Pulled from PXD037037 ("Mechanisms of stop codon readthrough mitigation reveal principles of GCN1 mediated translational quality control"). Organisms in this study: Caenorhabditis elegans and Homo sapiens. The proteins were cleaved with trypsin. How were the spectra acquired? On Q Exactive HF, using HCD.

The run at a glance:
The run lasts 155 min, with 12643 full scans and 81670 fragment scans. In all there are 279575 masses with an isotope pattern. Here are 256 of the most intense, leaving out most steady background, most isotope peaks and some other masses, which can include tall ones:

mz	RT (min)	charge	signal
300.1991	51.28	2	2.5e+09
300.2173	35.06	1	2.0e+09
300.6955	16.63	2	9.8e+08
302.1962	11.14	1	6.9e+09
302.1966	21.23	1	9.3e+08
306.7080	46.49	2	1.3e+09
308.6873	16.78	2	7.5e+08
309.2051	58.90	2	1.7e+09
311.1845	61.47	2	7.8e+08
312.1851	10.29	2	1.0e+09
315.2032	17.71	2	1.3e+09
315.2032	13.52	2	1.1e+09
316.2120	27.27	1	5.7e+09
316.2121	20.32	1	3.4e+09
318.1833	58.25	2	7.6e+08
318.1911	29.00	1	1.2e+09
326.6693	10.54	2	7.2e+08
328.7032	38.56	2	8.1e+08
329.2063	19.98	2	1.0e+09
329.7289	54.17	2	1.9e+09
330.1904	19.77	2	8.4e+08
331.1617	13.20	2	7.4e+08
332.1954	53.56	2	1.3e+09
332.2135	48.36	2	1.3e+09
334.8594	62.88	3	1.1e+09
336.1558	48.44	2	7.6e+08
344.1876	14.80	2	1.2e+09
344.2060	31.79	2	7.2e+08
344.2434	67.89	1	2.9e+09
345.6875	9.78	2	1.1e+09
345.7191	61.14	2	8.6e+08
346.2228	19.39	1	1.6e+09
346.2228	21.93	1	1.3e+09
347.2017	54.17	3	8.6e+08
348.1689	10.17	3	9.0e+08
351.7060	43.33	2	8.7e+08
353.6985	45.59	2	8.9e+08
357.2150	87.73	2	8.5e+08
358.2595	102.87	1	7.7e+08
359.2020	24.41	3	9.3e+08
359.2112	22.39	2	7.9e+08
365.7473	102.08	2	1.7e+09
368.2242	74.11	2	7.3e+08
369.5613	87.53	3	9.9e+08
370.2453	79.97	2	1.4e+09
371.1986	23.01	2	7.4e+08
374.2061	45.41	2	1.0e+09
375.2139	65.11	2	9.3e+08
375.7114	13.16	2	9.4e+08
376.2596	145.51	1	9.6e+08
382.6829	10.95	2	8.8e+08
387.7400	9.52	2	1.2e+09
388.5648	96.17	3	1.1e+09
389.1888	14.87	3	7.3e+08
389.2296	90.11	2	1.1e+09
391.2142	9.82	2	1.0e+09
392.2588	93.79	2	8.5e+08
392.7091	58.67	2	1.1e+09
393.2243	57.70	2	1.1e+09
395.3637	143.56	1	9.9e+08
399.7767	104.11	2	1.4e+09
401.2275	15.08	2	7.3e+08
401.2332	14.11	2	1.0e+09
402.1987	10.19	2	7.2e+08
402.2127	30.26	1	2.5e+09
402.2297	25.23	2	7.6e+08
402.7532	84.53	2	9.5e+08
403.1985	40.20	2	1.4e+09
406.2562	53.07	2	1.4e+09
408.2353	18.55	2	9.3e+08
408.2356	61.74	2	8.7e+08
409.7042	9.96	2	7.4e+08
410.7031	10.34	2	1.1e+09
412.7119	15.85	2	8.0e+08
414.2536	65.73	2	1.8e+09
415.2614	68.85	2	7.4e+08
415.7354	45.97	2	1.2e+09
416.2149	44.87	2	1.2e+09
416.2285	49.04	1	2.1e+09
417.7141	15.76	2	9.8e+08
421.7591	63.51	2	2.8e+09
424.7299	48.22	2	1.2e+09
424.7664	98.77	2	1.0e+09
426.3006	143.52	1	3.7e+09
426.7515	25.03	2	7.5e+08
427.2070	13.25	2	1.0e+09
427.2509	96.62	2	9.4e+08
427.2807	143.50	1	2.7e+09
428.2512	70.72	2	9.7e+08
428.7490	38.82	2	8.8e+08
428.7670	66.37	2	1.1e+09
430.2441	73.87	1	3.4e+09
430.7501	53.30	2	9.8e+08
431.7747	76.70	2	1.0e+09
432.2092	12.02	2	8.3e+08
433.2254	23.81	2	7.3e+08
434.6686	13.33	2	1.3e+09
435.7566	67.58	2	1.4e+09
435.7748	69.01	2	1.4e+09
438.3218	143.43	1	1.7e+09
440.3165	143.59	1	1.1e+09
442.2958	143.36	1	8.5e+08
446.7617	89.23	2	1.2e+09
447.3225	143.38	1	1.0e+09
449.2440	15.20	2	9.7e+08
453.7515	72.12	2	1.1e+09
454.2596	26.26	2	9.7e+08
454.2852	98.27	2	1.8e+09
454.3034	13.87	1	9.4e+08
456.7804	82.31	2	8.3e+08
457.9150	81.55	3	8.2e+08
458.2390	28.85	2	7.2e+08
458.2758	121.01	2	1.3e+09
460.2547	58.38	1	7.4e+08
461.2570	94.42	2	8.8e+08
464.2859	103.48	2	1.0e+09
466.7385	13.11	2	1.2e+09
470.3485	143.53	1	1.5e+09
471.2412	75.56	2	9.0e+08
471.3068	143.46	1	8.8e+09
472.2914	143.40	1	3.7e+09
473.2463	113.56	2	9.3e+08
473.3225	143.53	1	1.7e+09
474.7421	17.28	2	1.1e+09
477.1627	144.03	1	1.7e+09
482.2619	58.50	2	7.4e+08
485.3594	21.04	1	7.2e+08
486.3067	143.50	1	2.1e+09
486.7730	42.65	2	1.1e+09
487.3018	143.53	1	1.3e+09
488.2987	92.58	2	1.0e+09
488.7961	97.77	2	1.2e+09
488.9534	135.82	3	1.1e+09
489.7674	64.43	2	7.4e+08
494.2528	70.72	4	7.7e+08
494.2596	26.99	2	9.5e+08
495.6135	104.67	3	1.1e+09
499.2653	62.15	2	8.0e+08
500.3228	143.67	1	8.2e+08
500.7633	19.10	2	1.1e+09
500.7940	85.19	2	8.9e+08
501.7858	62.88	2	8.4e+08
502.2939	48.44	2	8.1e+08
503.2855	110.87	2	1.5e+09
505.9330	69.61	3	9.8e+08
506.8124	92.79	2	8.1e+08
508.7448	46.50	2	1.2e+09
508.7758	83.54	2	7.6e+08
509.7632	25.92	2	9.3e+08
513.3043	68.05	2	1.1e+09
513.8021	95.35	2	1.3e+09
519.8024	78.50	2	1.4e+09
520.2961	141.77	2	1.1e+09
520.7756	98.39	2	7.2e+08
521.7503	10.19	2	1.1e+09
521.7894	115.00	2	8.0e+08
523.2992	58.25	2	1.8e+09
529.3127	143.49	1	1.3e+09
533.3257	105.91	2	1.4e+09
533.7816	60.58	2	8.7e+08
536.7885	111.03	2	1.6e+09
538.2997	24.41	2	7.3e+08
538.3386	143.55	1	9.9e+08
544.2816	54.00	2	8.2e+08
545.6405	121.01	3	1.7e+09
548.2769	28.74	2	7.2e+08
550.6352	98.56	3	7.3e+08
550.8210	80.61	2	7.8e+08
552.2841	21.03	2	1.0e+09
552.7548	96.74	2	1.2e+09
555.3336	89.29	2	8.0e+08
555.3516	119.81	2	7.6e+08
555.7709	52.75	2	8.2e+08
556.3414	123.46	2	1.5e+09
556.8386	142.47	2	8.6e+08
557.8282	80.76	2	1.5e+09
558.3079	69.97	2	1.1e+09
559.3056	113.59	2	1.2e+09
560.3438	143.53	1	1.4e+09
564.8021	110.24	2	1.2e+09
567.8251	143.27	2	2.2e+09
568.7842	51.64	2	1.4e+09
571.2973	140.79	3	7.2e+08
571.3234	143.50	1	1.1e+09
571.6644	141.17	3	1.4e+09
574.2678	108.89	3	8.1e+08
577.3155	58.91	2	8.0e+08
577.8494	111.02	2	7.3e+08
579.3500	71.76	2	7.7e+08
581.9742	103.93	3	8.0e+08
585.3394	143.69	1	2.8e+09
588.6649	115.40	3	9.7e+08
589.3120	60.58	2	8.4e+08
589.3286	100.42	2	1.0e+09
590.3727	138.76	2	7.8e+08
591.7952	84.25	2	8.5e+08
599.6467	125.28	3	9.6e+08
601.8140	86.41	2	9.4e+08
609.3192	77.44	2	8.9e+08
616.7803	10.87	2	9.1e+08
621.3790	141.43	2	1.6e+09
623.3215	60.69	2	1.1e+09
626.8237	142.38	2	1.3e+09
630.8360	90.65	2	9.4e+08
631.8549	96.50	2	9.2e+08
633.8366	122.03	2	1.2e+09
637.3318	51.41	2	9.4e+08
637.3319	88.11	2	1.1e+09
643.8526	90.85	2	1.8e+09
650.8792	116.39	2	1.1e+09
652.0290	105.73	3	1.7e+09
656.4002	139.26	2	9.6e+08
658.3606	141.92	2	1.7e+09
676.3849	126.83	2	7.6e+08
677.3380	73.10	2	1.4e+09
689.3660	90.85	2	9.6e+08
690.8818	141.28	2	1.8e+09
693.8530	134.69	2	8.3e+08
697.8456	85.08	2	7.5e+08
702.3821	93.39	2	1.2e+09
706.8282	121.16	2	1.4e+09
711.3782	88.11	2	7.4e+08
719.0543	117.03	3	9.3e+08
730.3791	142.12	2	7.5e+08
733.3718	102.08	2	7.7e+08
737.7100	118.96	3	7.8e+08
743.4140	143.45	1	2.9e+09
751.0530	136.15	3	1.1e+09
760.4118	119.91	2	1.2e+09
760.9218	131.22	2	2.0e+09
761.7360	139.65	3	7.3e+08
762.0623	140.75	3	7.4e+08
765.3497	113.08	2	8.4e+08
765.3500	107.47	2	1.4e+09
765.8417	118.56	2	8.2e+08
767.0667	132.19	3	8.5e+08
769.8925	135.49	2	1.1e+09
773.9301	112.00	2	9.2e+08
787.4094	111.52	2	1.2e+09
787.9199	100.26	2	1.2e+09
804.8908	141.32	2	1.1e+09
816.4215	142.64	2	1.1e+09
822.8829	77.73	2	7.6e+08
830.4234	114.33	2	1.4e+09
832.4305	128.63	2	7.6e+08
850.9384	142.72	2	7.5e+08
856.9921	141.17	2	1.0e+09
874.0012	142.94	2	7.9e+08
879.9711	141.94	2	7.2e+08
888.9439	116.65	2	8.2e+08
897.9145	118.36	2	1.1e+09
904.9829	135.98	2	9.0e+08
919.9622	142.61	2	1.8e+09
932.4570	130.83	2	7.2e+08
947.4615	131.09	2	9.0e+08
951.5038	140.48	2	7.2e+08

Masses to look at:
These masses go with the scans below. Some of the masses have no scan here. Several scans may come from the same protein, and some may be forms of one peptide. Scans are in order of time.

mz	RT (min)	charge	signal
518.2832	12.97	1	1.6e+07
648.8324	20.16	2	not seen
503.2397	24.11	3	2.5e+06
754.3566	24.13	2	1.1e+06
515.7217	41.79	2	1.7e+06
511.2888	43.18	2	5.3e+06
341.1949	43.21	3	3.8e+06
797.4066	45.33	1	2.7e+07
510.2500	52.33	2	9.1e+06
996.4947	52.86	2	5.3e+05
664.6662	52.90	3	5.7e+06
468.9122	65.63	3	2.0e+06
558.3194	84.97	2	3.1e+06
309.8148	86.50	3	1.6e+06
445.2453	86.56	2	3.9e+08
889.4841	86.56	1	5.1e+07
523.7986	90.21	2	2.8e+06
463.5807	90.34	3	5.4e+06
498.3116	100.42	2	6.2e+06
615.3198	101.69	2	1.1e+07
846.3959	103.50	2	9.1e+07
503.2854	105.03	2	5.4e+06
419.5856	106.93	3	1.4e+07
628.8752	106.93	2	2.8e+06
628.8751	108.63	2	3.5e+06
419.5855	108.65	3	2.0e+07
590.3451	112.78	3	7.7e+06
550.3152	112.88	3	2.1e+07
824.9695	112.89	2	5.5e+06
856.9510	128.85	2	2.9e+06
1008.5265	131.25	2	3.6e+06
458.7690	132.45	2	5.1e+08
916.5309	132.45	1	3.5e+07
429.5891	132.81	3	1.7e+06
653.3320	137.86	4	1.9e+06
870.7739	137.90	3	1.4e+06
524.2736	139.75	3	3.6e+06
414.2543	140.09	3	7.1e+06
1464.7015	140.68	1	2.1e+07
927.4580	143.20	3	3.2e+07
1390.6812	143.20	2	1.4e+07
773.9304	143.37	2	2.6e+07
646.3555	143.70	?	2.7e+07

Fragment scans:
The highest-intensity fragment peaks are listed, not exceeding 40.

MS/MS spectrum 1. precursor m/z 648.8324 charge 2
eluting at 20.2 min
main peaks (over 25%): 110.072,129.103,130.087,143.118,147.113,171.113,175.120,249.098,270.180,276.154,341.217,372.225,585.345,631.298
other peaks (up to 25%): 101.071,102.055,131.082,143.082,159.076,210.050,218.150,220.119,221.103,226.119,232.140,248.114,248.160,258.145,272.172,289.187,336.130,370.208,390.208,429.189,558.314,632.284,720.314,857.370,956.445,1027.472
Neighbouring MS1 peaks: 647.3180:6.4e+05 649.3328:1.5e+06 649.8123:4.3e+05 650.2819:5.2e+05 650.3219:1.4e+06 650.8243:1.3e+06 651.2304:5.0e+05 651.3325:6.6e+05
Matched peaks:
m/z 147.113: y1
m/z 248.160: y2
m/z 720.314: y6
m/z 857.370: y7
m/z 429.189: y7²⁺
m/z 956.445: y8
m/z 1027.472: y9
m/z 171.113: b2
m/z 270.180: b3
m/z 341.217: b4
m/z 129.103: y1-H2O
m/z 130.087: y1-NH3
m/z 143.118: a2
m/z 102.055: imm(E)
m/z 110.072: imm(H)
Peptide candidates: {"AVVAVHNDENTK": "99%"}

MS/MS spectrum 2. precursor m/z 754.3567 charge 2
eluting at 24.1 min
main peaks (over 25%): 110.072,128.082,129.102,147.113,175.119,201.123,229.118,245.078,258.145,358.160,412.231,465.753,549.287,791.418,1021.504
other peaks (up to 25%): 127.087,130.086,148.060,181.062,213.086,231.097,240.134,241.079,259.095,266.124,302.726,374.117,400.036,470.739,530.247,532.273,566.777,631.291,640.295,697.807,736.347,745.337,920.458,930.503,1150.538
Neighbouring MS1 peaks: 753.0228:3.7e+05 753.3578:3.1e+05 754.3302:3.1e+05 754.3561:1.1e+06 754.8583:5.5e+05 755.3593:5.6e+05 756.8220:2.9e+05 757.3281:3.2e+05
Matched peaks:
m/z 147.113: y1
m/z 412.231: y3
m/z 549.287: y4
m/z 791.418: y6
m/z 920.458: y7
m/z 1021.504: y8
m/z 1150.538: y9
m/z 640.295: y10²⁺
m/z 697.807: y11²⁺
m/z 229.118: b2
m/z 358.160: b3
m/z 129.102: y1-H2O
m/z 130.086: y1-NH3
m/z 258.145: y2-NH3
m/z 566.777: y9-H2O²⁺
m/z 631.291: y10-H2O²⁺
m/z 201.123: a2
m/z 745.337: parent-H2O²⁺
m/z 213.086: int. ET-H2O
m/z 231.097: int. ET
m/z 245.078: int. DE
m/z 266.124: int. HQ
m/z 374.117: int. DEE
m/z 110.072: imm(H)
Peptide candidates: {"LDEETEELHHQK": "99%"}

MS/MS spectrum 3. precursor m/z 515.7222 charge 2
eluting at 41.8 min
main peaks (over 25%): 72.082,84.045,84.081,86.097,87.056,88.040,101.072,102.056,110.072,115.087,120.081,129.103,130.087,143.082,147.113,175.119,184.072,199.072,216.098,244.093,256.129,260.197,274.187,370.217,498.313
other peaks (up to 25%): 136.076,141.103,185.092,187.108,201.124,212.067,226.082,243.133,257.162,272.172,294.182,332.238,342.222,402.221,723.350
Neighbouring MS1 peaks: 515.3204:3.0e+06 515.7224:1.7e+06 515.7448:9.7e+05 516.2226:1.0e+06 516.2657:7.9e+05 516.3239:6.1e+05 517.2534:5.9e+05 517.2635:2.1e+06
Matched peaks:
m/z 147.113: y1
m/z 294.182: y2
m/z 244.093: b2
m/z 129.103: y1-H2O
m/z 130.087: y1-NH3
m/z 723.350: y7-CH4SO
m/z 226.082: b2-H2O
m/z 87.056: a1
m/z 216.098: a2
m/z 84.045: imm(E-H2O)
m/z 84.081: imm(K-NH3)
m/z 102.056: imm(E)
m/z 120.081: imm(F)
Peptide candidates: {"NEGM[+15.9949]SAMFK": "50%", "NEGMSAM[+15.9949]FK": "35%"}
Positional isomers that this scan does not fully resolve.

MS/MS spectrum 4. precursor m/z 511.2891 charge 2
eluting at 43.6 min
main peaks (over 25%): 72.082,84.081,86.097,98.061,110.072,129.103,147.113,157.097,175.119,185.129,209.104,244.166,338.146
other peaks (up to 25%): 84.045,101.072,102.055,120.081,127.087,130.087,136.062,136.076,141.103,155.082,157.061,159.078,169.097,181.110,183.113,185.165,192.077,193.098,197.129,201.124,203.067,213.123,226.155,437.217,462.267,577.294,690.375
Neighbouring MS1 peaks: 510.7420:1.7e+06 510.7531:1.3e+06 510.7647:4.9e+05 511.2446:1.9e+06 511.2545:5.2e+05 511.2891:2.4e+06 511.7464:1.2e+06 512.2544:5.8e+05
Matched peaks:
m/z 147.113: y1
m/z 244.166: y2
m/z 209.104: b2
m/z 338.146: b3
m/z 437.217: b4
m/z 129.103: y1-H2O
m/z 130.087: y1-NH3
m/z 226.155: y2-H2O
m/z 181.110: a2
m/z 72.082: imm(V)
m/z 84.045: imm(E-H2O)
m/z 84.081: imm(K-NH3)
m/z 86.097: imm(L/I)
m/z 102.055: imm(E)
m/z 110.072: imm(H)
Peptide candidates: {"AHEVLLDPK": "98%"}

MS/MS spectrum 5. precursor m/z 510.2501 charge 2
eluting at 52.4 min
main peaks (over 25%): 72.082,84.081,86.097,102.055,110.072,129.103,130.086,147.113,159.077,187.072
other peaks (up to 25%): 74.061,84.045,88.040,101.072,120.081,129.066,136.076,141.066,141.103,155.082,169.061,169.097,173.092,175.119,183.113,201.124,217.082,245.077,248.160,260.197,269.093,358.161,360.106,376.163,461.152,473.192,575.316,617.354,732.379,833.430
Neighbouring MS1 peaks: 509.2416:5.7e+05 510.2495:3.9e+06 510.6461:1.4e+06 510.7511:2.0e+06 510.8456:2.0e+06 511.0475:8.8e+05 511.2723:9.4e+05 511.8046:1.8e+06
Matched peaks:
m/z 147.113: y1
m/z 260.197: y2
m/z 617.354: y5
m/z 732.379: y6
m/z 833.430: y7
m/z 187.072: b2
m/z 129.103: y1-H2O
m/z 130.086: y1-NH3
m/z 169.061: b2-H2O
m/z 88.040: a1
m/z 159.077: a2
m/z 155.082: int. AT-H2O
m/z 173.092: int. AT
m/z 217.082: int. TD
m/z 245.077: int. DE
m/z 358.161: int. DEI
m/z 360.106: int. DDE
m/z 461.152: int. TDDE
m/z 473.192: int. DDEI
m/z 74.061: imm(T)
m/z 84.045: imm(E-H2O)
m/z 84.081: imm(K-NH3)
m/z 86.097: imm(L/I)
m/z 102.055: imm(E)
Peptide candidates: {"DATDDEIIK": "99%"}

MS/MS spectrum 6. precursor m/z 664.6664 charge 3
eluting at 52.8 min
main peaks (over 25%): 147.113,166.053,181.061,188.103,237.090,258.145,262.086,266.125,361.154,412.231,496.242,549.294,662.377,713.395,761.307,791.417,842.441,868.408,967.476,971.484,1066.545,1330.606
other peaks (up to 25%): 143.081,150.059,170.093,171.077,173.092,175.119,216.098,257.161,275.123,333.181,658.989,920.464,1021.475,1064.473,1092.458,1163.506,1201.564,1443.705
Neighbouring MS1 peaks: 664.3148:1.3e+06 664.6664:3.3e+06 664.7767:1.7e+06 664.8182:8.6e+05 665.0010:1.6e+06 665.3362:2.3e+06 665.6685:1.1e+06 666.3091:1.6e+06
Against scan 2, the neutral mass is about 484.28 Da heavier. Shared peaks include that scan's y1, y3, y4, y6 and y7. Shifted by that mass: scan 2's b2 to 713.395 (b6 here), b3 to 842.441 (b7 here).
Matched peaks:
m/z 147.113: y1
m/z 412.231: y3
m/z 549.294: y4
m/z 662.377: y5
m/z 791.417: y6
m/z 920.464: y7
m/z 216.098: b2
m/z 713.395: b6
m/z 842.441: b7
m/z 971.484: b8
m/z 1201.564: b10
m/z 1330.606: b11
m/z 1443.705: b12
m/z 257.161: y2-H2O
m/z 258.145: y2-NH3
m/z 188.103: a2
m/z 658.989: parent-NH3³⁺
m/z 266.125: int. HQ
m/z 275.123: int. HH
Peptide candidates: {"NTLRLDEETEELHHQK": "99%"}
Probably mixed in: NM[+15.9949]VVGESVYGEK (2+, m/z 664.32): b2 262.086, b3 361.154, y4 496.242, y8 868.408, y9 967.476, y10 1066.545

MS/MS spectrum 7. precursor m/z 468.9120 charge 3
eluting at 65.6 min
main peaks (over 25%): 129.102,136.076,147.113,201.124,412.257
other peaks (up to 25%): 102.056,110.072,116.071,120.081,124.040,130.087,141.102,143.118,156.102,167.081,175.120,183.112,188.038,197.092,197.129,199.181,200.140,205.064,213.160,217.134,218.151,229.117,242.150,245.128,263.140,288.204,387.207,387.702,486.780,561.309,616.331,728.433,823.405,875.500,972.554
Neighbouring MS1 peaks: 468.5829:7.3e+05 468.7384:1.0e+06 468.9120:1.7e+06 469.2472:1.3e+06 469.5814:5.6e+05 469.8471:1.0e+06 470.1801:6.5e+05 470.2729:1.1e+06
Matched peaks:
m/z 147.113: y1
m/z 218.151: y2
m/z 412.257: y4
m/z 728.433: y7
m/z 875.500: y8
m/z 972.554: y9
m/z 486.780: y9²⁺
m/z 229.117: b2
m/z 129.102: y1-H2O
m/z 130.087: y1-NH3
m/z 200.140: y2-H2O
m/z 201.124: a2
m/z 205.064: int. GM[+15.9949]
m/z 217.134: int. PF-CO
m/z 245.128: int. PF
m/z 120.081: imm(F)
Peptide candidates: {"DIGM[+15.9949]PFSTKPPAK": "99%"}

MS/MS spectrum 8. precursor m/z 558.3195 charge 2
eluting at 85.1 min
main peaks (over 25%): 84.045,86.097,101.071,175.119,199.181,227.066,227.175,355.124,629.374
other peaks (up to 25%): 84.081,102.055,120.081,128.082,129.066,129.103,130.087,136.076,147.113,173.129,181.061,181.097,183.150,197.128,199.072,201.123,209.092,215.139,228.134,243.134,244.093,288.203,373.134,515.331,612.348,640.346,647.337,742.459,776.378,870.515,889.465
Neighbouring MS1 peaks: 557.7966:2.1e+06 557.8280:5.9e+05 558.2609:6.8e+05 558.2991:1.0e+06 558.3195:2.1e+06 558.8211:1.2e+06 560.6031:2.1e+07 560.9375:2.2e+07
Matched peaks:
m/z 147.113: y1
m/z 647.337: y6
m/z 776.378: y7
m/z 889.465: y8
m/z 227.175: b2
m/z 129.103: y1-H2O
m/z 130.087: y1-NH3
m/z 199.181: a2
m/z 84.045: imm(Q-NH3)
m/z 84.081: imm(K-NH3)
m/z 86.097: imm(L/I)
m/z 101.071: imm(Q)
Peptide candidates: {"LLLQ[+0.9840]VQDASK": "75%"}

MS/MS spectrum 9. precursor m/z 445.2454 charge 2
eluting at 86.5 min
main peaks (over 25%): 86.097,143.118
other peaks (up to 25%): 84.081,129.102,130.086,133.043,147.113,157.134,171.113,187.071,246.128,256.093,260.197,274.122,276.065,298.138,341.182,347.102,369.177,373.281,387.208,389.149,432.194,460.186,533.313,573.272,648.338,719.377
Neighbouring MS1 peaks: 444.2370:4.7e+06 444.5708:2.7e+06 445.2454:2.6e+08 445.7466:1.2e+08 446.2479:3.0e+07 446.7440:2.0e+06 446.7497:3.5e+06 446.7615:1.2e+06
Matched peaks:
m/z 147.113: y1
m/z 260.197: y2
m/z 373.281: y3
m/z 533.313: y4
m/z 648.338: y5
m/z 719.377: y6
m/z 171.113: b2
m/z 129.102: y1-H2O
m/z 130.086: y1-NH3
m/z 143.118: a2
m/z 187.071: int. AD
m/z 246.128: int. C[+57.0215]L-CO
m/z 274.122: int. C[+57.0215]L
m/z 276.065: int. DC[+57.0215]
m/z 347.102: int. ADC[+57.0215]
m/z 387.208: int. C[+57.0215]LI
m/z 389.149: int. DC[+57.0215]L
m/z 460.186: int. LADC[+57.0215]
m/z 84.081: imm(K-NH3)
m/z 86.097: imm(L/I)
m/z 133.043: imm(C(cam))
Peptide candidates: {"GLADC[+57.0215]LIK": "99%"}

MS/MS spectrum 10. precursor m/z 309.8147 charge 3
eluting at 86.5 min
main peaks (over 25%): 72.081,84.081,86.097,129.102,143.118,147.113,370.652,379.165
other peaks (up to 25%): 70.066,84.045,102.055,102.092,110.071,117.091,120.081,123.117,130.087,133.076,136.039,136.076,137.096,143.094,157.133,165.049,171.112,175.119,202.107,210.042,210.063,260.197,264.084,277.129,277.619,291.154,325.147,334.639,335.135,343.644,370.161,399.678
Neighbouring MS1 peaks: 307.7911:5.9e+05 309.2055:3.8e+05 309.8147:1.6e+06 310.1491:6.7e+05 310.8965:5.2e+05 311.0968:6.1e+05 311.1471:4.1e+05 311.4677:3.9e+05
Compared with scan 9, this peptide measures about 37.95 Da heavier. Recurring here: that scan's b2, y1 and y2.
Matched peaks:
m/z 147.113: y1
m/z 260.197: y2
m/z 343.644: y5²⁺
m/z 379.165: y6²⁺
m/z 171.112: b2
m/z 129.102: y1-H2O
m/z 130.087: y1-NH3
m/z 334.639: y5-H2O²⁺
m/z 335.135: y5-NH3²⁺
m/z 370.161: y6-H2O²⁺
m/z 370.652: y6-NH3²⁺
m/z 143.118: a2
m/z 84.081: imm(K-NH3)
m/z 86.097: imm(L/I)
Peptide candidates: {"GLADC[+57.0215]LIK + a calcium ion in place of two protons (+37.947 Da) (site open)": "90%"}

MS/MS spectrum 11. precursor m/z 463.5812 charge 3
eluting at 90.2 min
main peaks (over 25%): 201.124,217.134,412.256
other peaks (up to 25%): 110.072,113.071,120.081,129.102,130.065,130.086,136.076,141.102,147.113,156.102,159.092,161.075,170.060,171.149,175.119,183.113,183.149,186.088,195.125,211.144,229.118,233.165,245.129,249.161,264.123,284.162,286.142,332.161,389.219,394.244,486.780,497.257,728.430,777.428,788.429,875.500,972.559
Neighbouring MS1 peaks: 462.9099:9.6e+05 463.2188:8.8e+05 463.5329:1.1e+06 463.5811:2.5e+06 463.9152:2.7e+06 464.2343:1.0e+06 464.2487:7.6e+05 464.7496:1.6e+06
Against scan 7, the neutral mass is about 15.99 Da lighter. Shared peaks include scan 7's b2, y1, y4, y7, y8, y9 and y9²⁺.
Matched peaks:
m/z 147.113: y1
m/z 412.256: y4
m/z 728.430: y7
m/z 875.500: y8
m/z 972.559: y9
m/z 486.780: y9²⁺
m/z 229.118: b2
m/z 286.142: b3
m/z 129.102: y1-H2O
m/z 130.086: y1-NH3
m/z 394.244: y4-H2O
m/z 201.124: a2
m/z 217.134: int. PF-CO
m/z 245.129: int. PF
m/z 332.161: int. PFS
m/z 120.081: imm(F)
Peptide candidates: {"DIGMPFSTKPPAK": "99%"}

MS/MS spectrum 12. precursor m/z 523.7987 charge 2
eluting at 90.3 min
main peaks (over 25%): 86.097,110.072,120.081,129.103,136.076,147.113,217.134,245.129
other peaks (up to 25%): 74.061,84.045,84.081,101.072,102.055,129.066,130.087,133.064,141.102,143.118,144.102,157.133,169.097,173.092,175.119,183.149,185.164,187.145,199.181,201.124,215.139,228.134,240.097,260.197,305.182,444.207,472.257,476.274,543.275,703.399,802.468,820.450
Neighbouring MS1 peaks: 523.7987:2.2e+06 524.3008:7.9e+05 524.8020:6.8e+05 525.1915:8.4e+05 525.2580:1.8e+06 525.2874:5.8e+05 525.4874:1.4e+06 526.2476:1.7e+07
Matched peaks:
m/z 147.113: y1
m/z 260.197: y2
m/z 476.274: y4
m/z 703.399: y7
m/z 802.468: y8
m/z 245.129: b2
m/z 472.257: b5
m/z 129.103: y1-H2O
m/z 130.087: y1-NH3
m/z 217.134: a2
m/z 101.072: int. GA-CO
m/z 129.066: int. GA
m/z 201.124: int. VT
m/z 228.134: int. VGA
m/z 74.061: imm(T)
m/z 84.081: imm(K-NH3)
m/z 86.097: imm(L/I)
m/z 120.081: imm(F)
Peptide candidates: {"PFVGAVTDIK": "99%"}

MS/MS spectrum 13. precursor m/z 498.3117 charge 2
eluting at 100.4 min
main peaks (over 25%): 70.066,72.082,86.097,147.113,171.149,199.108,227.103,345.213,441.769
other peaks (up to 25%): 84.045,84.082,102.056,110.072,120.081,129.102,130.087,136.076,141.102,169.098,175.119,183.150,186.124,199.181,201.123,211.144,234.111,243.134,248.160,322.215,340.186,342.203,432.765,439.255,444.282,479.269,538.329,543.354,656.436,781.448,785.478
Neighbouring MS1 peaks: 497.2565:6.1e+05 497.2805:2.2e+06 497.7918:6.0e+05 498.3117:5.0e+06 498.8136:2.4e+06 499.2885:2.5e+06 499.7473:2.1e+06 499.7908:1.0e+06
Matched peaks:
m/z 147.113: y1
m/z 248.160: y2
m/z 345.213: y3
m/z 444.282: y4
m/z 543.354: y5
m/z 656.436: y6
m/z 785.478: y7
m/z 441.769: y8²⁺
m/z 211.144: b2
m/z 340.186: b3
m/z 129.102: y1-H2O
m/z 130.087: y1-NH3
m/z 432.765: y8-H2O²⁺
m/z 183.150: a2
m/z 199.108: int. PT
m/z 227.103: int. PE
m/z 243.134: int. EI
m/z 342.203: int. EIV
m/z 439.255: int. PEIV
m/z 70.066: imm(P)
m/z 72.082: imm(V)
m/z 84.045: imm(E-H2O)
m/z 84.082: imm(K-NH3)
m/z 86.097: imm(L/I)
m/z 102.056: imm(E)
Peptide candidates: {"LPEIVVPTK": "99%"}

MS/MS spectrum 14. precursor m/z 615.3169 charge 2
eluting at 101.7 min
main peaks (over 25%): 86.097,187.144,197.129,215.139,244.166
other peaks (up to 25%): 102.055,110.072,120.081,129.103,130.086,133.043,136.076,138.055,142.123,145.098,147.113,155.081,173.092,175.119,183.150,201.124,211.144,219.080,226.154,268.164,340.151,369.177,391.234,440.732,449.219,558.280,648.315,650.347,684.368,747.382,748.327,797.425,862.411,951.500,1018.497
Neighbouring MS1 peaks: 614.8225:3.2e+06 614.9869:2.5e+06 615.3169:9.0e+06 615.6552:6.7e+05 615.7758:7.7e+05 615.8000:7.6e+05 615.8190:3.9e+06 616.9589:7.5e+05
Matched peaks:
m/z 147.113: y1
m/z 244.166: y2
m/z 391.234: y3
m/z 650.347: y6
m/z 797.425: y7
m/z 215.139: b2
m/z 129.103: y1-H2O
m/z 130.086: y1-NH3
m/z 226.154: y2-H2O
m/z 951.500: y9-CH4SO
m/z 197.129: b2-H2O
m/z 268.164: b3-H2O
m/z 187.144: a2
m/z 145.098: int. TA-CO
m/z 155.081: int. TA-H2O
m/z 173.092: int. TA
m/z 219.080: int. AM[+15.9949]
m/z 86.097: imm(L/I)
m/z 120.081: imm(F)
Peptide candidates: {"ITAM[+15.9949]FSATFPK": "99%"}

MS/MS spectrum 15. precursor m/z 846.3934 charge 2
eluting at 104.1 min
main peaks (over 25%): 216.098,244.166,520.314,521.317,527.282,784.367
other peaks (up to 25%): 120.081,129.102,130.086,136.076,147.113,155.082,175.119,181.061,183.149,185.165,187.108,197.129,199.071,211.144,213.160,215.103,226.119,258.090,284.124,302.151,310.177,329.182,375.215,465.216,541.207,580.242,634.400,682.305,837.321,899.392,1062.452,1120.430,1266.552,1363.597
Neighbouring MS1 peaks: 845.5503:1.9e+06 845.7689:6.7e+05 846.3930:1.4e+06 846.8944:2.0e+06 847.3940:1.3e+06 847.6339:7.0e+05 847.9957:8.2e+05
Matched peaks:
m/z 147.113: y1
m/z 244.166: y2
m/z 527.282: y5
m/z 784.367: y7
m/z 899.392: y8
m/z 1062.452: y9
m/z 1266.552: y11
m/z 1363.597: y12
m/z 682.305: y12²⁺
m/z 216.098: b2
m/z 329.182: b3
m/z 129.102: y1-H2O
m/z 130.086: y1-NH3
m/z 199.071: b2-NH3
m/z 155.082: int. PG
m/z 183.149: int. LP-CO
m/z 211.144: int. LP
m/z 258.090: int. PC[+57.0215]
m/z 284.124: int. PGE
m/z 302.151: int. PGF
m/z 465.216: int. PGFY
m/z 541.207: int. PC[+57.0215]PGE
m/z 580.242: int. PGFYD
m/z 120.081: imm(F)
m/z 136.076: imm(Y)
Peptide candidates: {"SQLPGFYDPC[+57.0215]PGEPK": "99%"}

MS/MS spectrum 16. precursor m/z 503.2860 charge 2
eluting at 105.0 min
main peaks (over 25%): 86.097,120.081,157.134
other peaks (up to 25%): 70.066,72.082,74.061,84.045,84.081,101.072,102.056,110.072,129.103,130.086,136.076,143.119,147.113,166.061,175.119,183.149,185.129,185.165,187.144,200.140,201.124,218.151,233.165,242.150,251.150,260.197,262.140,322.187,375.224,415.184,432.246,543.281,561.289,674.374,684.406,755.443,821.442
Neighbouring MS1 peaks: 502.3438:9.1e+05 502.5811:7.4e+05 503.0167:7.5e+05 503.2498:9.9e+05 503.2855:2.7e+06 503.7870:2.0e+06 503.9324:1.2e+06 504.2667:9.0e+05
Matched peaks:
m/z 147.113: y1
m/z 262.140: y2
m/z 375.224: y3
m/z 432.246: y4
m/z 561.289: y5
m/z 674.374: y6
m/z 821.442: y7
m/z 185.129: b2
m/z 129.103: y1-H2O
m/z 130.086: y1-NH3
m/z 543.281: y5-H2O
m/z 157.134: a2
m/z 415.184: int. EGLD
m/z 84.045: imm(E-H2O)
m/z 84.081: imm(K-NH3)
m/z 86.097: imm(L/I)
m/z 102.056: imm(E)
m/z 120.081: imm(F)
Peptide candidates: {"AIFLEGLDK": "99%"}

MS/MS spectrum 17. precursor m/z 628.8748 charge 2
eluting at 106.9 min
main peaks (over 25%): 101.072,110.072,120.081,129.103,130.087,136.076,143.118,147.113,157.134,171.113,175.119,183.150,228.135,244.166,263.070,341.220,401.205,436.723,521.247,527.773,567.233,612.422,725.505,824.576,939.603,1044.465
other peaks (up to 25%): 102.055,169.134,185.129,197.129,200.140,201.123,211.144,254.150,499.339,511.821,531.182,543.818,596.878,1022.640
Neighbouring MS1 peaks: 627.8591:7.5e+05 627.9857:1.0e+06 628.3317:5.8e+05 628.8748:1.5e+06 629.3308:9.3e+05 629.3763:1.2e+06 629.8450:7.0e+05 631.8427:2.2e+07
Matched peaks:
m/z 147.113: y1
m/z 244.166: y2
m/z 499.339: y4
m/z 612.422: y5
m/z 725.505: y6
m/z 824.576: y7
m/z 939.603: y8
m/z 543.818: y9²⁺
m/z 171.113: b2
m/z 129.103: y1-H2O
m/z 130.087: y1-NH3
m/z 1022.640: y9-CH4SO
m/z 511.821: y9-CH4SO²⁺
m/z 254.150: b3-CH4SO
m/z 143.118: a2
m/z 596.878: parent-CH4SO²⁺
Peptide candidates: {"GIM[+15.9949]DVLIRVPK": "99%"}

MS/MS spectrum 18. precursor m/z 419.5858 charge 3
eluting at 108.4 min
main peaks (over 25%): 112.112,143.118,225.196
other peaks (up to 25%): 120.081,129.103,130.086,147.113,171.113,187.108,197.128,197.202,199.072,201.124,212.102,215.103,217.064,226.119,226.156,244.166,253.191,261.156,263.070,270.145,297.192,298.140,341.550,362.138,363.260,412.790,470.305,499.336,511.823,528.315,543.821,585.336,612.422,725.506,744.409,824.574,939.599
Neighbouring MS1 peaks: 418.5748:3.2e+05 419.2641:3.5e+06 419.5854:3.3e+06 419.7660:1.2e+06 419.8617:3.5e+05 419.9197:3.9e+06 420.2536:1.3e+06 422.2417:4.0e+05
The same neutral mass as scan 17, in a different charge state, but 2 min later. Shared peaks include scan 17's y1, y2, y4, y5, y6, y7, y8 and y9²⁺.
Matched peaks:
m/z 147.113: y1
m/z 244.166: y2
m/z 499.336: y4
m/z 612.422: y5
m/z 725.506: y6
m/z 363.260: y6²⁺
m/z 824.574: y7
m/z 412.790: y7²⁺
m/z 939.599: y8
m/z 470.305: y8²⁺
m/z 543.821: y9²⁺
m/z 171.113: b2
m/z 129.103: y1-H2O
m/z 130.086: y1-NH3
m/z 226.156: y2-H2O
m/z 511.823: y9-CH4SO²⁺
m/z 143.118: a2
m/z 187.108: int. DV-CO
m/z 197.128: int. VP
m/z 215.103: int. DV
m/z 263.070: int. M[+15.9949]D
m/z 362.138: int. M[+15.9949]DV
Peptide candidates: {"GIM[+15.9949]DVLIRVPK": "99%"}

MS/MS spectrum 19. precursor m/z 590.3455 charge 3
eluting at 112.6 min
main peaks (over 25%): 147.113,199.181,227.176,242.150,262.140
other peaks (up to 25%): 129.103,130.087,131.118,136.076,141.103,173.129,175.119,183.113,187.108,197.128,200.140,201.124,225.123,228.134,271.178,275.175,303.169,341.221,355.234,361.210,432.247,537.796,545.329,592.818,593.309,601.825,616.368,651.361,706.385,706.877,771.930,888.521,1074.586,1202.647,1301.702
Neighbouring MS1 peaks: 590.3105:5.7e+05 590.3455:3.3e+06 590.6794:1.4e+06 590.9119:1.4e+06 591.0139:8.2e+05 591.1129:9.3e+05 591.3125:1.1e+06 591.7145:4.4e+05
Matched peaks:
m/z 147.113: y1
m/z 262.140: y2
m/z 361.210: y3
m/z 432.247: y4
m/z 545.329: y5
m/z 616.368: y6
m/z 888.521: y8
m/z 1074.586: y10
m/z 537.796: y10²⁺
m/z 1202.647: y11
m/z 601.825: y11²⁺
m/z 1301.702: y12
m/z 651.361: y12²⁺
m/z 771.930: y14²⁺
m/z 227.176: b2
m/z 129.103: y1-H2O
m/z 130.087: y1-NH3
m/z 592.818: y11-H2O²⁺
m/z 593.309: y11-NH3²⁺
m/z 706.385: y13-H2O²⁺
m/z 706.877: y13-NH3²⁺
m/z 199.181: a2
m/z 200.140: int. QV-CO
m/z 228.134: int. QV
m/z 242.150: int. LQ
m/z 341.221: int. LQV
m/z 355.234: int. LLQ
Peptide candidates: {"LLLQVQDASK[+57.0215]AIAVDK": "75%"}

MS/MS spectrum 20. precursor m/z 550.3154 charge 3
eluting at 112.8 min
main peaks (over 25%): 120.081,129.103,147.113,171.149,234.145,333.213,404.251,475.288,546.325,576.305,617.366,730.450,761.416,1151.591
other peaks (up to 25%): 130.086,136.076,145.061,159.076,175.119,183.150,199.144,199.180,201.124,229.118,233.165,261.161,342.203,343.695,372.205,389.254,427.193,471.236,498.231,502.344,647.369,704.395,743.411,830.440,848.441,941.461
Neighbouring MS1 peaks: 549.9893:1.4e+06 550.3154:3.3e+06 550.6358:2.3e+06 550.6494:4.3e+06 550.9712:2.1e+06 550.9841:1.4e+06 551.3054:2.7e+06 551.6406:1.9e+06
Matched peaks:
m/z 147.113: y1
m/z 234.145: y2
m/z 333.213: y3
m/z 404.251: y4
m/z 475.288: y5
m/z 546.325: y6
m/z 647.369: y7
m/z 704.395: y8
m/z 761.416: y9
m/z 848.441: y10
m/z 389.254: b3
m/z 502.344: b4
m/z 617.366: b5
m/z 730.450: b6
m/z 129.103: y1-H2O
m/z 130.086: y1-NH3
m/z 343.695: y8-H2O²⁺
m/z 743.411: y9-H2O
m/z 372.205: y9-H2O²⁺
m/z 830.440: y10-H2O
m/z 145.061: int. SG
m/z 159.076: int. AS
m/z 201.124: int. ID-CO
m/z 229.118: int. ID
m/z 233.165: int. FL-CO
m/z 261.161: int. FL
m/z 342.203: int. LID
m/z 120.081: imm(F)
Peptide candidates: {"KFLIDLASGGTAAAVSK": "99%"}

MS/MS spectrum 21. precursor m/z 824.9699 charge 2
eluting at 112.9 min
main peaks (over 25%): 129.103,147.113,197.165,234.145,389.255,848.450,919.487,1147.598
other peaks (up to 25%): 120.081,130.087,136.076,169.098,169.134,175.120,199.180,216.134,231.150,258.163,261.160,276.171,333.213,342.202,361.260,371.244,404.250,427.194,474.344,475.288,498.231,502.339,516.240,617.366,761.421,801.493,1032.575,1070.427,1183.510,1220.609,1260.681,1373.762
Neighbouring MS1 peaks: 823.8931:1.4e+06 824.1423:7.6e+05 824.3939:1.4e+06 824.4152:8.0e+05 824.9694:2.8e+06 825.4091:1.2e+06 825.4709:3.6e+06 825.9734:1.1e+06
Same neutral mass as scan 20, at another charge and at about the same time. Recurring here: scan 20's b5, y1, y2, y3, y4, y5, y9 and y10.
Matched peaks:
m/z 147.113: y1
m/z 234.145: y2
m/z 333.213: y3
m/z 404.250: y4
m/z 475.288: y5
m/z 761.421: y9
m/z 848.450: y10
m/z 919.487: y11
m/z 1032.575: y12
m/z 1147.598: y13
m/z 1260.681: y14
m/z 1373.762: y15
m/z 276.171: b2
m/z 389.255: b3
m/z 502.339: b4
m/z 617.366: b5
m/z 801.493: b7
m/z 129.103: y1-H2O
m/z 130.087: y1-NH3
m/z 216.134: y2-H2O
m/z 258.163: b2-H2O
m/z 371.244: b3-H2O
m/z 361.260: a3
m/z 474.344: a4
m/z 261.160: int. FL
m/z 342.202: int. LID
m/z 120.081: imm(F)
Peptide candidates: {"KFLIDLASGGTAAAVSK": "99%"}

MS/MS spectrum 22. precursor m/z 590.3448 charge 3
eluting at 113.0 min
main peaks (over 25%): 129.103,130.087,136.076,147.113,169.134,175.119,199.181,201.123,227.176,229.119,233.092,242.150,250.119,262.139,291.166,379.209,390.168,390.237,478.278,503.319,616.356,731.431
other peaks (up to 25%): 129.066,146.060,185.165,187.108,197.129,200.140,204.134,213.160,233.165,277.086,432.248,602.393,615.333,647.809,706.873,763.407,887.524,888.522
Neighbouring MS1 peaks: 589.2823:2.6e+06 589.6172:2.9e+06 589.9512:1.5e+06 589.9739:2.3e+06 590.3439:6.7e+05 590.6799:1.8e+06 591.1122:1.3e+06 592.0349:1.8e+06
Matched peaks:
m/z 147.113: y1
m/z 262.139: y2
m/z 432.248: y4
m/z 616.356: y6
m/z 888.522: y8
m/z 227.176: b2
m/z 129.103: y1-H2O
m/z 130.087: y1-NH3
m/z 706.873: y13-NH3²⁺
m/z 763.407: y14-NH3²⁺
m/z 199.181: a2
Peptide candidates: {"LLLQVQDASK[+57.0215]AIAVDK": "40%"}

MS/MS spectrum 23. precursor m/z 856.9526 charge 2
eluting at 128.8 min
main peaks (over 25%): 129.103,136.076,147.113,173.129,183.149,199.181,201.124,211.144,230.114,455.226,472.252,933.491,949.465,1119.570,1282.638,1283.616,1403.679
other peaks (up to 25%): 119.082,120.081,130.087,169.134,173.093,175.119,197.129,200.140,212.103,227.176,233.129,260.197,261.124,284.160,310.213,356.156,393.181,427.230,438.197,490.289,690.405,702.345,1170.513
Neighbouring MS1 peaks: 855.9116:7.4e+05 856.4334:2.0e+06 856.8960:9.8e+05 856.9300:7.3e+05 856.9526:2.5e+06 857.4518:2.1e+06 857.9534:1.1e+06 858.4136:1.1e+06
Matched peaks:
m/z 147.113: y1
m/z 949.465: y8
m/z 1403.679: y13
m/z 702.345: y13²⁺
m/z 211.144: b2
m/z 310.213: b3
m/z 129.103: y1-H2O
m/z 130.087: y1-NH3
m/z 183.149: a2
m/z 284.160: int. VPS
m/z 356.156: int. PSGN
m/z 455.226: int. PSGNV
m/z 120.081: imm(F)
Peptide candidates: {"LPVPSGNVPTFDNLDK": "90%"}

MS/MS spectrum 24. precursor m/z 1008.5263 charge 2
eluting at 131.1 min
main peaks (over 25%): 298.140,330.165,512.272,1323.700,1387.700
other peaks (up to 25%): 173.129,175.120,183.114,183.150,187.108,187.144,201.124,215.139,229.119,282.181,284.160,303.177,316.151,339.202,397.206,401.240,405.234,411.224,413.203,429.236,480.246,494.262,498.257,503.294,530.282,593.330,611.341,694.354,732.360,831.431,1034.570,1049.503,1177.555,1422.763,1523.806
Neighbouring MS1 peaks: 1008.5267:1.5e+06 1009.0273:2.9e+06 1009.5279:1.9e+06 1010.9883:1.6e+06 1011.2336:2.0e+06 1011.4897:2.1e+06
Matched peaks:
m/z 175.120: y1
m/z 503.294: y4
m/z 732.360: y6
m/z 831.431: y7
m/z 1049.503: y9
m/z 1177.555: y10
m/z 1387.700: y12
m/z 694.354: y12²⁺
m/z 215.139: b2
m/z 330.165: b3
m/z 429.236: b4
m/z 530.282: b5
m/z 1323.700: y12-CH4SO
m/z 1422.763: y13-CH4SO
m/z 411.224: b4-H2O
m/z 512.272: b5-H2O
m/z 611.341: b6-H2O
m/z 187.144: a2
m/z 401.240: a4
m/z 173.129: int. VT-CO
m/z 183.114: int. VT-H2O
m/z 201.124: int. VT
m/z 229.119: int. ID
m/z 298.140: int. DVT-H2O
m/z 316.151: int. DVT
m/z 339.202: int. PLQ
Peptide candidates: {"TIDVTVPLQAM[+15.9949]VNDSQLR": "99%"}

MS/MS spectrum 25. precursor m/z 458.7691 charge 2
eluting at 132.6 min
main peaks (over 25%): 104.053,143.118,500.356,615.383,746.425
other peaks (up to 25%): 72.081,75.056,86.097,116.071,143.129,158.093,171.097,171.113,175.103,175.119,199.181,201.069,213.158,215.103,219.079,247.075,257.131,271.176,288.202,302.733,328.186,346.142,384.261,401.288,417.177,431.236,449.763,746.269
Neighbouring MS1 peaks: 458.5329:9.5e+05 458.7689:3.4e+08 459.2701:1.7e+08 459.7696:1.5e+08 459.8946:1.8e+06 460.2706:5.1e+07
Matched peaks:
m/z 175.119: y1
m/z 288.202: y2
m/z 401.288: y3
m/z 500.356: y4
m/z 615.383: y5
m/z 746.425: y6
m/z 171.113: b2
m/z 417.177: b4
m/z 158.093: y1-NH3
m/z 271.176: y2-NH3
m/z 384.261: y3-NH3
m/z 143.118: a2
m/z 449.763: parent-H2O²⁺
m/z 213.158: int. VL
m/z 215.103: int. DV
m/z 219.079: int. MD-CO
m/z 247.075: int. MD
m/z 328.186: int. DVL
m/z 346.142: int. MDV
m/z 72.081: imm(V)
m/z 86.097: imm(L/I)
m/z 104.053: imm(M)
Peptide candidates: {"GIMDVLIR": "99%"}

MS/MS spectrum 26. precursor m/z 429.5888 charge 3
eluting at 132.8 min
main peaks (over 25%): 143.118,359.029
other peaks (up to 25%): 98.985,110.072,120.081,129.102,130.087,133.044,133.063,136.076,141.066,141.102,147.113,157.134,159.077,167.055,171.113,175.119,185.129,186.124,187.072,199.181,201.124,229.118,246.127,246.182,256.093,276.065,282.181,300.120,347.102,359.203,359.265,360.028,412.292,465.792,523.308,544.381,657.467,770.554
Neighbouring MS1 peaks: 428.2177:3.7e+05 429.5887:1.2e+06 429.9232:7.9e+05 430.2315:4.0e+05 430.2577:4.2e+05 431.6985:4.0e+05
Against scan 9, this peptide measures about 397.27 Da heavier. Shared peaks include that scan's b2 and y1. Shifted by that mass: that scan's y2 to 657.467 (y5 here), y3 to 770.554 (y6 here).
Matched peaks:
m/z 147.113: y1
m/z 246.182: y2
m/z 359.265: y3
m/z 544.381: y4
m/z 657.467: y5
m/z 770.554: y6
m/z 465.792: y7²⁺
m/z 523.308: y8²⁺
m/z 171.113: b2
m/z 129.102: y1-H2O
m/z 130.087: y1-NH3
m/z 143.118: a2
m/z 157.134: int. LA-CO
m/z 159.077: int. AD-CO
m/z 185.129: int. LA
m/z 187.072: int. AD
m/z 276.065: int. DC[+57.0215]
m/z 347.102: int. ADC[+57.0215]
m/z 412.292: int. LIK[+57.0215]
m/z 133.044: imm(C(cam))
Peptide candidates: {"GLADC[+57.0215]LIK[+57.0215]IVK": "90%"}

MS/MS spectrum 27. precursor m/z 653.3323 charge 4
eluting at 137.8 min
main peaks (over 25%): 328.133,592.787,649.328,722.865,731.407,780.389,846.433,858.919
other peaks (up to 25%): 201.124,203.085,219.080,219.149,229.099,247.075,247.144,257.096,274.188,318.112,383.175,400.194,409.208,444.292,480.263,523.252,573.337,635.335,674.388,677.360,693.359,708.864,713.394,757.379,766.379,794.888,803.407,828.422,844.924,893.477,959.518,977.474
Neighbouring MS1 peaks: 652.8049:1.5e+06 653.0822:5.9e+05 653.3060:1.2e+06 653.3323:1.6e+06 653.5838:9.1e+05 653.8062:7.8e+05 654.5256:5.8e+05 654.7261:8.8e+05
Matched peaks:
m/z 409.208: y3
m/z 523.252: y4
m/z 693.359: y6
m/z 780.389: y7
m/z 893.477: y8
m/z 400.194: b4
m/z 592.787: b10²⁺
m/z 649.328: b11²⁺
m/z 722.865: b12²⁺
m/z 766.379: b13²⁺
m/z 794.888: b14²⁺
m/z 858.919: b15²⁺
m/z 757.379: b13-H2O²⁺
Peptide candidates: {"GARDERIEQELFSGQLSGINFDK with an M+1 precursor": "99%"}

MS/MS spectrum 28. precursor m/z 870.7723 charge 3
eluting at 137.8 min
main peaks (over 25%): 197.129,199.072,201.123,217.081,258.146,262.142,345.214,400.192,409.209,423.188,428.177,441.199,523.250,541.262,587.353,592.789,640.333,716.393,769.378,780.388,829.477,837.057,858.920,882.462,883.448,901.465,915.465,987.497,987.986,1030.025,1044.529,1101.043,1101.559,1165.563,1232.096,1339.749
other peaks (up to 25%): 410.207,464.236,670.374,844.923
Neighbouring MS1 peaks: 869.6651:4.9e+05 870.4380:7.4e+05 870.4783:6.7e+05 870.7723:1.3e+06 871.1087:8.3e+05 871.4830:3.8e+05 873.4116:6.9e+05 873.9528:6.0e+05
Matched peaks:
m/z 262.142: y2
m/z 409.209: y3
m/z 523.250: y4
m/z 780.388: y7
m/z 1165.563: y11
m/z 400.192: b4
m/z 464.236: b8²⁺
m/z 592.789: b10²⁺
m/z 858.920: b15²⁺
m/z 915.465: b16²⁺
m/z 987.497: b18²⁺
m/z 1101.043: b20²⁺
m/z 1232.096: b22²⁺
m/z 769.378: y14-NH3²⁺
m/z 640.333: b11-H2O²⁺
m/z 201.123: int. LS
m/z 258.146: int. LSG
Peptide candidates: {"GARDERIEQELFSGQLSGINFDK with an M+1 precursor": "99%"}

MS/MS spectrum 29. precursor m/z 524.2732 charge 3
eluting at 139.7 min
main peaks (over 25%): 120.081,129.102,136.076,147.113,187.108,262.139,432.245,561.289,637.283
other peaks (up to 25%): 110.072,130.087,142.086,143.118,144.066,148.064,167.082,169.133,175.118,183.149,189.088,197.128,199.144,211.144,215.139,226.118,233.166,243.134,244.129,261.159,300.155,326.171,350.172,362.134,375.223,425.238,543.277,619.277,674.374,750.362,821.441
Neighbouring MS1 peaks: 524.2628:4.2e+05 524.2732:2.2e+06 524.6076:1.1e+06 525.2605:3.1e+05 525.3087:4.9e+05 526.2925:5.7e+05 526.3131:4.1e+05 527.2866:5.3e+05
Against scan 16, this peptide measures about 565.24 Da heavier. The peaks in common include that scan's y1, y2, y3, y4, y5, y6 and y7. Shifted by that mass: scan 16's b2 to 750.362 (b6 here).
Matched peaks:
m/z 147.113: y1
m/z 262.139: y2
m/z 375.223: y3
m/z 432.245: y4
m/z 561.289: y5
m/z 674.374: y6
m/z 821.441: y7
m/z 637.283: b5
m/z 750.362: b6
m/z 129.102: y1-H2O
m/z 130.087: y1-NH3
m/z 244.129: y2-H2O
m/z 543.277: y5-H2O
m/z 362.134: b3-H2O
m/z 619.277: b5-H2O
m/z 189.088: a2
m/z 215.139: int. LE-CO
m/z 233.166: int. IF-CO
m/z 243.134: int. LE
m/z 261.159: int. IF
m/z 300.155: int. LEG
m/z 350.172: int. YK[+58.0055]
m/z 120.081: imm(F)
m/z 136.076: imm(Y)
Peptide candidates: {"DTYK[+58.0055]AIFLEGLDK": "70%"}

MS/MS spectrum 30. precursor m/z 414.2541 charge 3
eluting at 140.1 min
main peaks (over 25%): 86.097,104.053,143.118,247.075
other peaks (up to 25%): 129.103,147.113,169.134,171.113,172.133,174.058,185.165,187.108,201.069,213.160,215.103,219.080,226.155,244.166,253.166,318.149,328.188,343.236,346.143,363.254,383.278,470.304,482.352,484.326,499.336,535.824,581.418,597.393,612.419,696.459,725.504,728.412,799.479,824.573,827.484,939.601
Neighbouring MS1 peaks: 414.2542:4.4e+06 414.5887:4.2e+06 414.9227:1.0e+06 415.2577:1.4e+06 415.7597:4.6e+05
Against scan 17, this peptide measures about 15.99 Da lighter. Shared peaks include scan 17's b2, y1, y2, y4, y5, y6, y7 and y8. Shifted by that mass, divided by the ion's charge: that scan's y9²⁺ to 535.824.
Matched peaks:
m/z 147.113: y1
m/z 244.166: y2
m/z 343.236: y3
m/z 499.336: y4
m/z 612.419: y5
m/z 725.504: y6
m/z 363.254: y6²⁺
m/z 824.573: y7
m/z 939.601: y8
m/z 470.304: y8²⁺
m/z 535.824: y9²⁺
m/z 171.113: b2
m/z 129.103: y1-H2O
m/z 226.155: y2-H2O
m/z 143.118: a2
m/z 185.165: int. VL-CO
m/z 187.108: int. DV-CO
m/z 213.160: int. VL
m/z 215.103: int. DV
m/z 219.080: int. MD-CO
m/z 247.075: int. MD
m/z 328.188: int. DVL
m/z 346.143: int. MDV
m/z 383.278: int. LIR
m/z 86.097: imm(L/I)
m/z 104.053: imm(M)
Peptide candidates: {"GIMDVLIRVPK": "99%"}

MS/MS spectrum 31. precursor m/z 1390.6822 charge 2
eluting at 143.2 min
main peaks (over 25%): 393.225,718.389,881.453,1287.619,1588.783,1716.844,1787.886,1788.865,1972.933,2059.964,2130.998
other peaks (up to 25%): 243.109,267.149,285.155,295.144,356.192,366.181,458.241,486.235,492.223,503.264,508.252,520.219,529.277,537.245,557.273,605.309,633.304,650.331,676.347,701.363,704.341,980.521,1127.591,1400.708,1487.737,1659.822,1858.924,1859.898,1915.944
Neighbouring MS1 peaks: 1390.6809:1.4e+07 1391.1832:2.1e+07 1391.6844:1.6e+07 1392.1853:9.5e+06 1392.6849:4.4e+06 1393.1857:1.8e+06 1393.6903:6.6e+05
Matched peaks:
m/z 393.225: y3
m/z 508.252: y4
m/z 718.389: y6
m/z 881.453: y7
m/z 980.521: y8
m/z 1127.591: y9
m/z 1287.619: y10
m/z 1400.708: y11
m/z 1487.737: y12
m/z 1588.783: y13
m/z 1659.822: y14
m/z 1716.844: y15
m/z 1787.886: y16
m/z 1858.924: y17
m/z 1915.944: y18
m/z 295.144: b2
m/z 366.181: b3
m/z 537.245: b5
m/z 650.331: b6
m/z 701.363: y6-NH3
m/z 520.219: b5-NH3
m/z 633.304: b6-NH3
m/z 704.341: b7-NH3
m/z 267.149: a2
m/z 243.109: int. AGN
m/z 285.155: int. GNL
m/z 356.192: int. AGNL
Peptide candidates: {"FFAGNLASGGAAGATSLC[+57.0215]FVYPLDFAR": "99%"}

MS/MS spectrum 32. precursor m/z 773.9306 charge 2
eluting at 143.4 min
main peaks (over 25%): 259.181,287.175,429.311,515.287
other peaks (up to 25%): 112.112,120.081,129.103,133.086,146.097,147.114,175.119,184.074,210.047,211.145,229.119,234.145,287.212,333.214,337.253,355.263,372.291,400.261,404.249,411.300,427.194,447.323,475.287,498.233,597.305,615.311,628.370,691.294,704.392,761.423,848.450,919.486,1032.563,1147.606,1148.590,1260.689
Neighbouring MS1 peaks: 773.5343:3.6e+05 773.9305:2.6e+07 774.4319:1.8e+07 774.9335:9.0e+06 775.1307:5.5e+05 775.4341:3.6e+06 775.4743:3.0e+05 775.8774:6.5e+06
Relative to scan 20, this peptide measures about 102.08 Da lighter. Shared peaks include scan 20's y1, y2, y3, y4, y5, y8, y9 and y10. Moved by the same mass: scan 20's b3 to 287.175 (b2 here), b4 to 400.261 (b3 here), b5 to 515.287 (b4 here), b6 to 628.370 (b5 here).
Matched peaks:
m/z 147.114: y1
m/z 234.145: y2
m/z 333.214: y3
m/z 404.249: y4
m/z 475.287: y5
m/z 704.392: y8
m/z 761.423: y9
m/z 848.450: y10
m/z 919.486: y11
m/z 1032.563: y12
m/z 1147.606: y13
m/z 1260.689: y14
m/z 287.175: b2
m/z 400.261: b3
m/z 515.287: b4
m/z 628.370: b5
m/z 129.103: y1-H2O
m/z 146.097: a1
m/z 259.181: a2
m/z 229.119: int. ID
m/z 120.081: imm(F)
Peptide candidates: {"[+26.0157]-FLIDLASGGTAAAVSK": "90%"}

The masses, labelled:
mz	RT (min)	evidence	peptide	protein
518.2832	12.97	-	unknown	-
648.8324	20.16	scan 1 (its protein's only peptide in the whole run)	AVVAVHNDENTK	let-363 (rests on one peptide)
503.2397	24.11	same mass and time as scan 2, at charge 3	LDEETEELHHQK	mbf-1
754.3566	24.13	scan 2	LDEETEELHHQK	mbf-1
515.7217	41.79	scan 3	NEGM[+15.9949]SAMFK (site uncertain)	ant-1.1
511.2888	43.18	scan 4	AHEVLLDPK	dnj-9
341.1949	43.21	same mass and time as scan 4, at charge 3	AHEVLLDPK	dnj-9
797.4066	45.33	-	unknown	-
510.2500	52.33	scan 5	DATDDEIIK	dnj-9
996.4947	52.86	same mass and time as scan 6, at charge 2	NTLRLDEETEELHHQK	mbf-1
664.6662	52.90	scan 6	NTLRLDEETEELHHQK	mbf-1
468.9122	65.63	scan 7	DIGM[+15.9949]PFSTKPPAK	mbf-1
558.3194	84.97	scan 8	LLLQ[+0.9840]VQDASK (uncertain)	ant-1.1, if the peptide is right
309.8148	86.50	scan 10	GLADC[+57.0215]LIK with a calcium ion in place of two protons (+37.947 Da); the site is not settled	ant-1.1
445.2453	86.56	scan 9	GLADC[+57.0215]LIK	ant-1.1
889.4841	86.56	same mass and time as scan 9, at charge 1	GLADC[+57.0215]LIK	ant-1.1
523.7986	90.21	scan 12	PFVGAVTDIK	moa-1
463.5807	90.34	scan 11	DIGMPFSTKPPAK	mbf-1
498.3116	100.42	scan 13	LPEIVVPTK	moa-1
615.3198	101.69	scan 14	ITAM[+15.9949]FSATFPK	laf-1
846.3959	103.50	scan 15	SQLPGFYDPC[+57.0215]PGEPK	dnj-9
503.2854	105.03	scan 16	AIFLEGLDK	ant-1.1
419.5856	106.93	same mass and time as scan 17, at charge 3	GIM[+15.9949]DVLIRVPK	ant-1.1
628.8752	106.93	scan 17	GIM[+15.9949]DVLIRVPK	ant-1.1
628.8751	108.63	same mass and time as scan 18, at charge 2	GIM[+15.9949]DVLIRVPK	ant-1.1
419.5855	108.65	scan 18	GIM[+15.9949]DVLIRVPK	ant-1.1
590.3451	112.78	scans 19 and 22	LLLQVQDASK[+57.0215]AIAVDK (uncertain)	ant-1.1, if the peptide is right
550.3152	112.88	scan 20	KFLIDLASGGTAAAVSK	ant-1.1
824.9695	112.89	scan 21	KFLIDLASGGTAAAVSK	ant-1.1
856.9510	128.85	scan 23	LPVPSGNVPTFDNLDK	moa-1
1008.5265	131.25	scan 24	TIDVTVPLQAM[+15.9949]VNDSQLR	dnj-9
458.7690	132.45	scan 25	GIMDVLIR	ant-1.1
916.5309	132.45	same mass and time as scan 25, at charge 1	GIMDVLIR	ant-1.1
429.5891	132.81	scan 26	GLADC[+57.0215]LIK[+57.0215]IVK	ant-1.1
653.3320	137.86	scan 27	GARDERIEQELFSGQLSGINFDK with an M+1 precursor	laf-1
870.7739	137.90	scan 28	GARDERIEQELFSGQLSGINFDK with an M+1 precursor	laf-1
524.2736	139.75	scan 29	DTYK[+58.0055]AIFLEGLDK (uncertain)	ant-1.1, if the peptide is right
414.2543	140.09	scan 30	GIMDVLIRVPK	ant-1.1
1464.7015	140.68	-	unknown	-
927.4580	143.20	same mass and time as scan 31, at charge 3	FFAGNLASGGAAGATSLC[+57.0215]FVYPLDFAR	ant-1.1
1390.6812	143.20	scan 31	FFAGNLASGGAAGATSLC[+57.0215]FVYPLDFAR	ant-1.1
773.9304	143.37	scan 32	[+26.0157]-FLIDLASGGTAAAVSK	ant-1.1
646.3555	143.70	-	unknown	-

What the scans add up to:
- Scans 2, 6, 7 and 11: 3 peptides of HTH cro/C1-type domain-containing protein (mbf-1, Q9XTV4). These scans cover residues 64-79 and 143-155 of its 156 residues.
- Scans 3, 9, 10, 16, 17, 18, 20, 21, 25, 26, 30, 31 and 32: 9 peptides of ADP/ATP translocase (ant-1.1, O45865). These scans cover residues 11-27, 57-67, 101-109, 116-142, 159-169 and 266-274 of its 300 residues. Scans 8, 19, 22 and 29 may belong here too.
- Scans 4, 5, 15 and 24: 4 peptides of J domain-containing protein (dnj-9, P91243). These scans cover residues 36-44, 77-85, 492-509 and 515-529 of its 564 residues.
- Scans 12, 13 and 23: 3 peptides of WSN domain-containing protein (moa-1, C3JXD8). These scans cover residues 381-406 and 1200-1208 of its 1238 residues.
- Scans 14, 27 and 28: 2 peptides of ATP-dependent RNA helicase laf-1 (laf-1, D0PV95). These scans cover residues 191-213 and 427-437 of its 708 residues.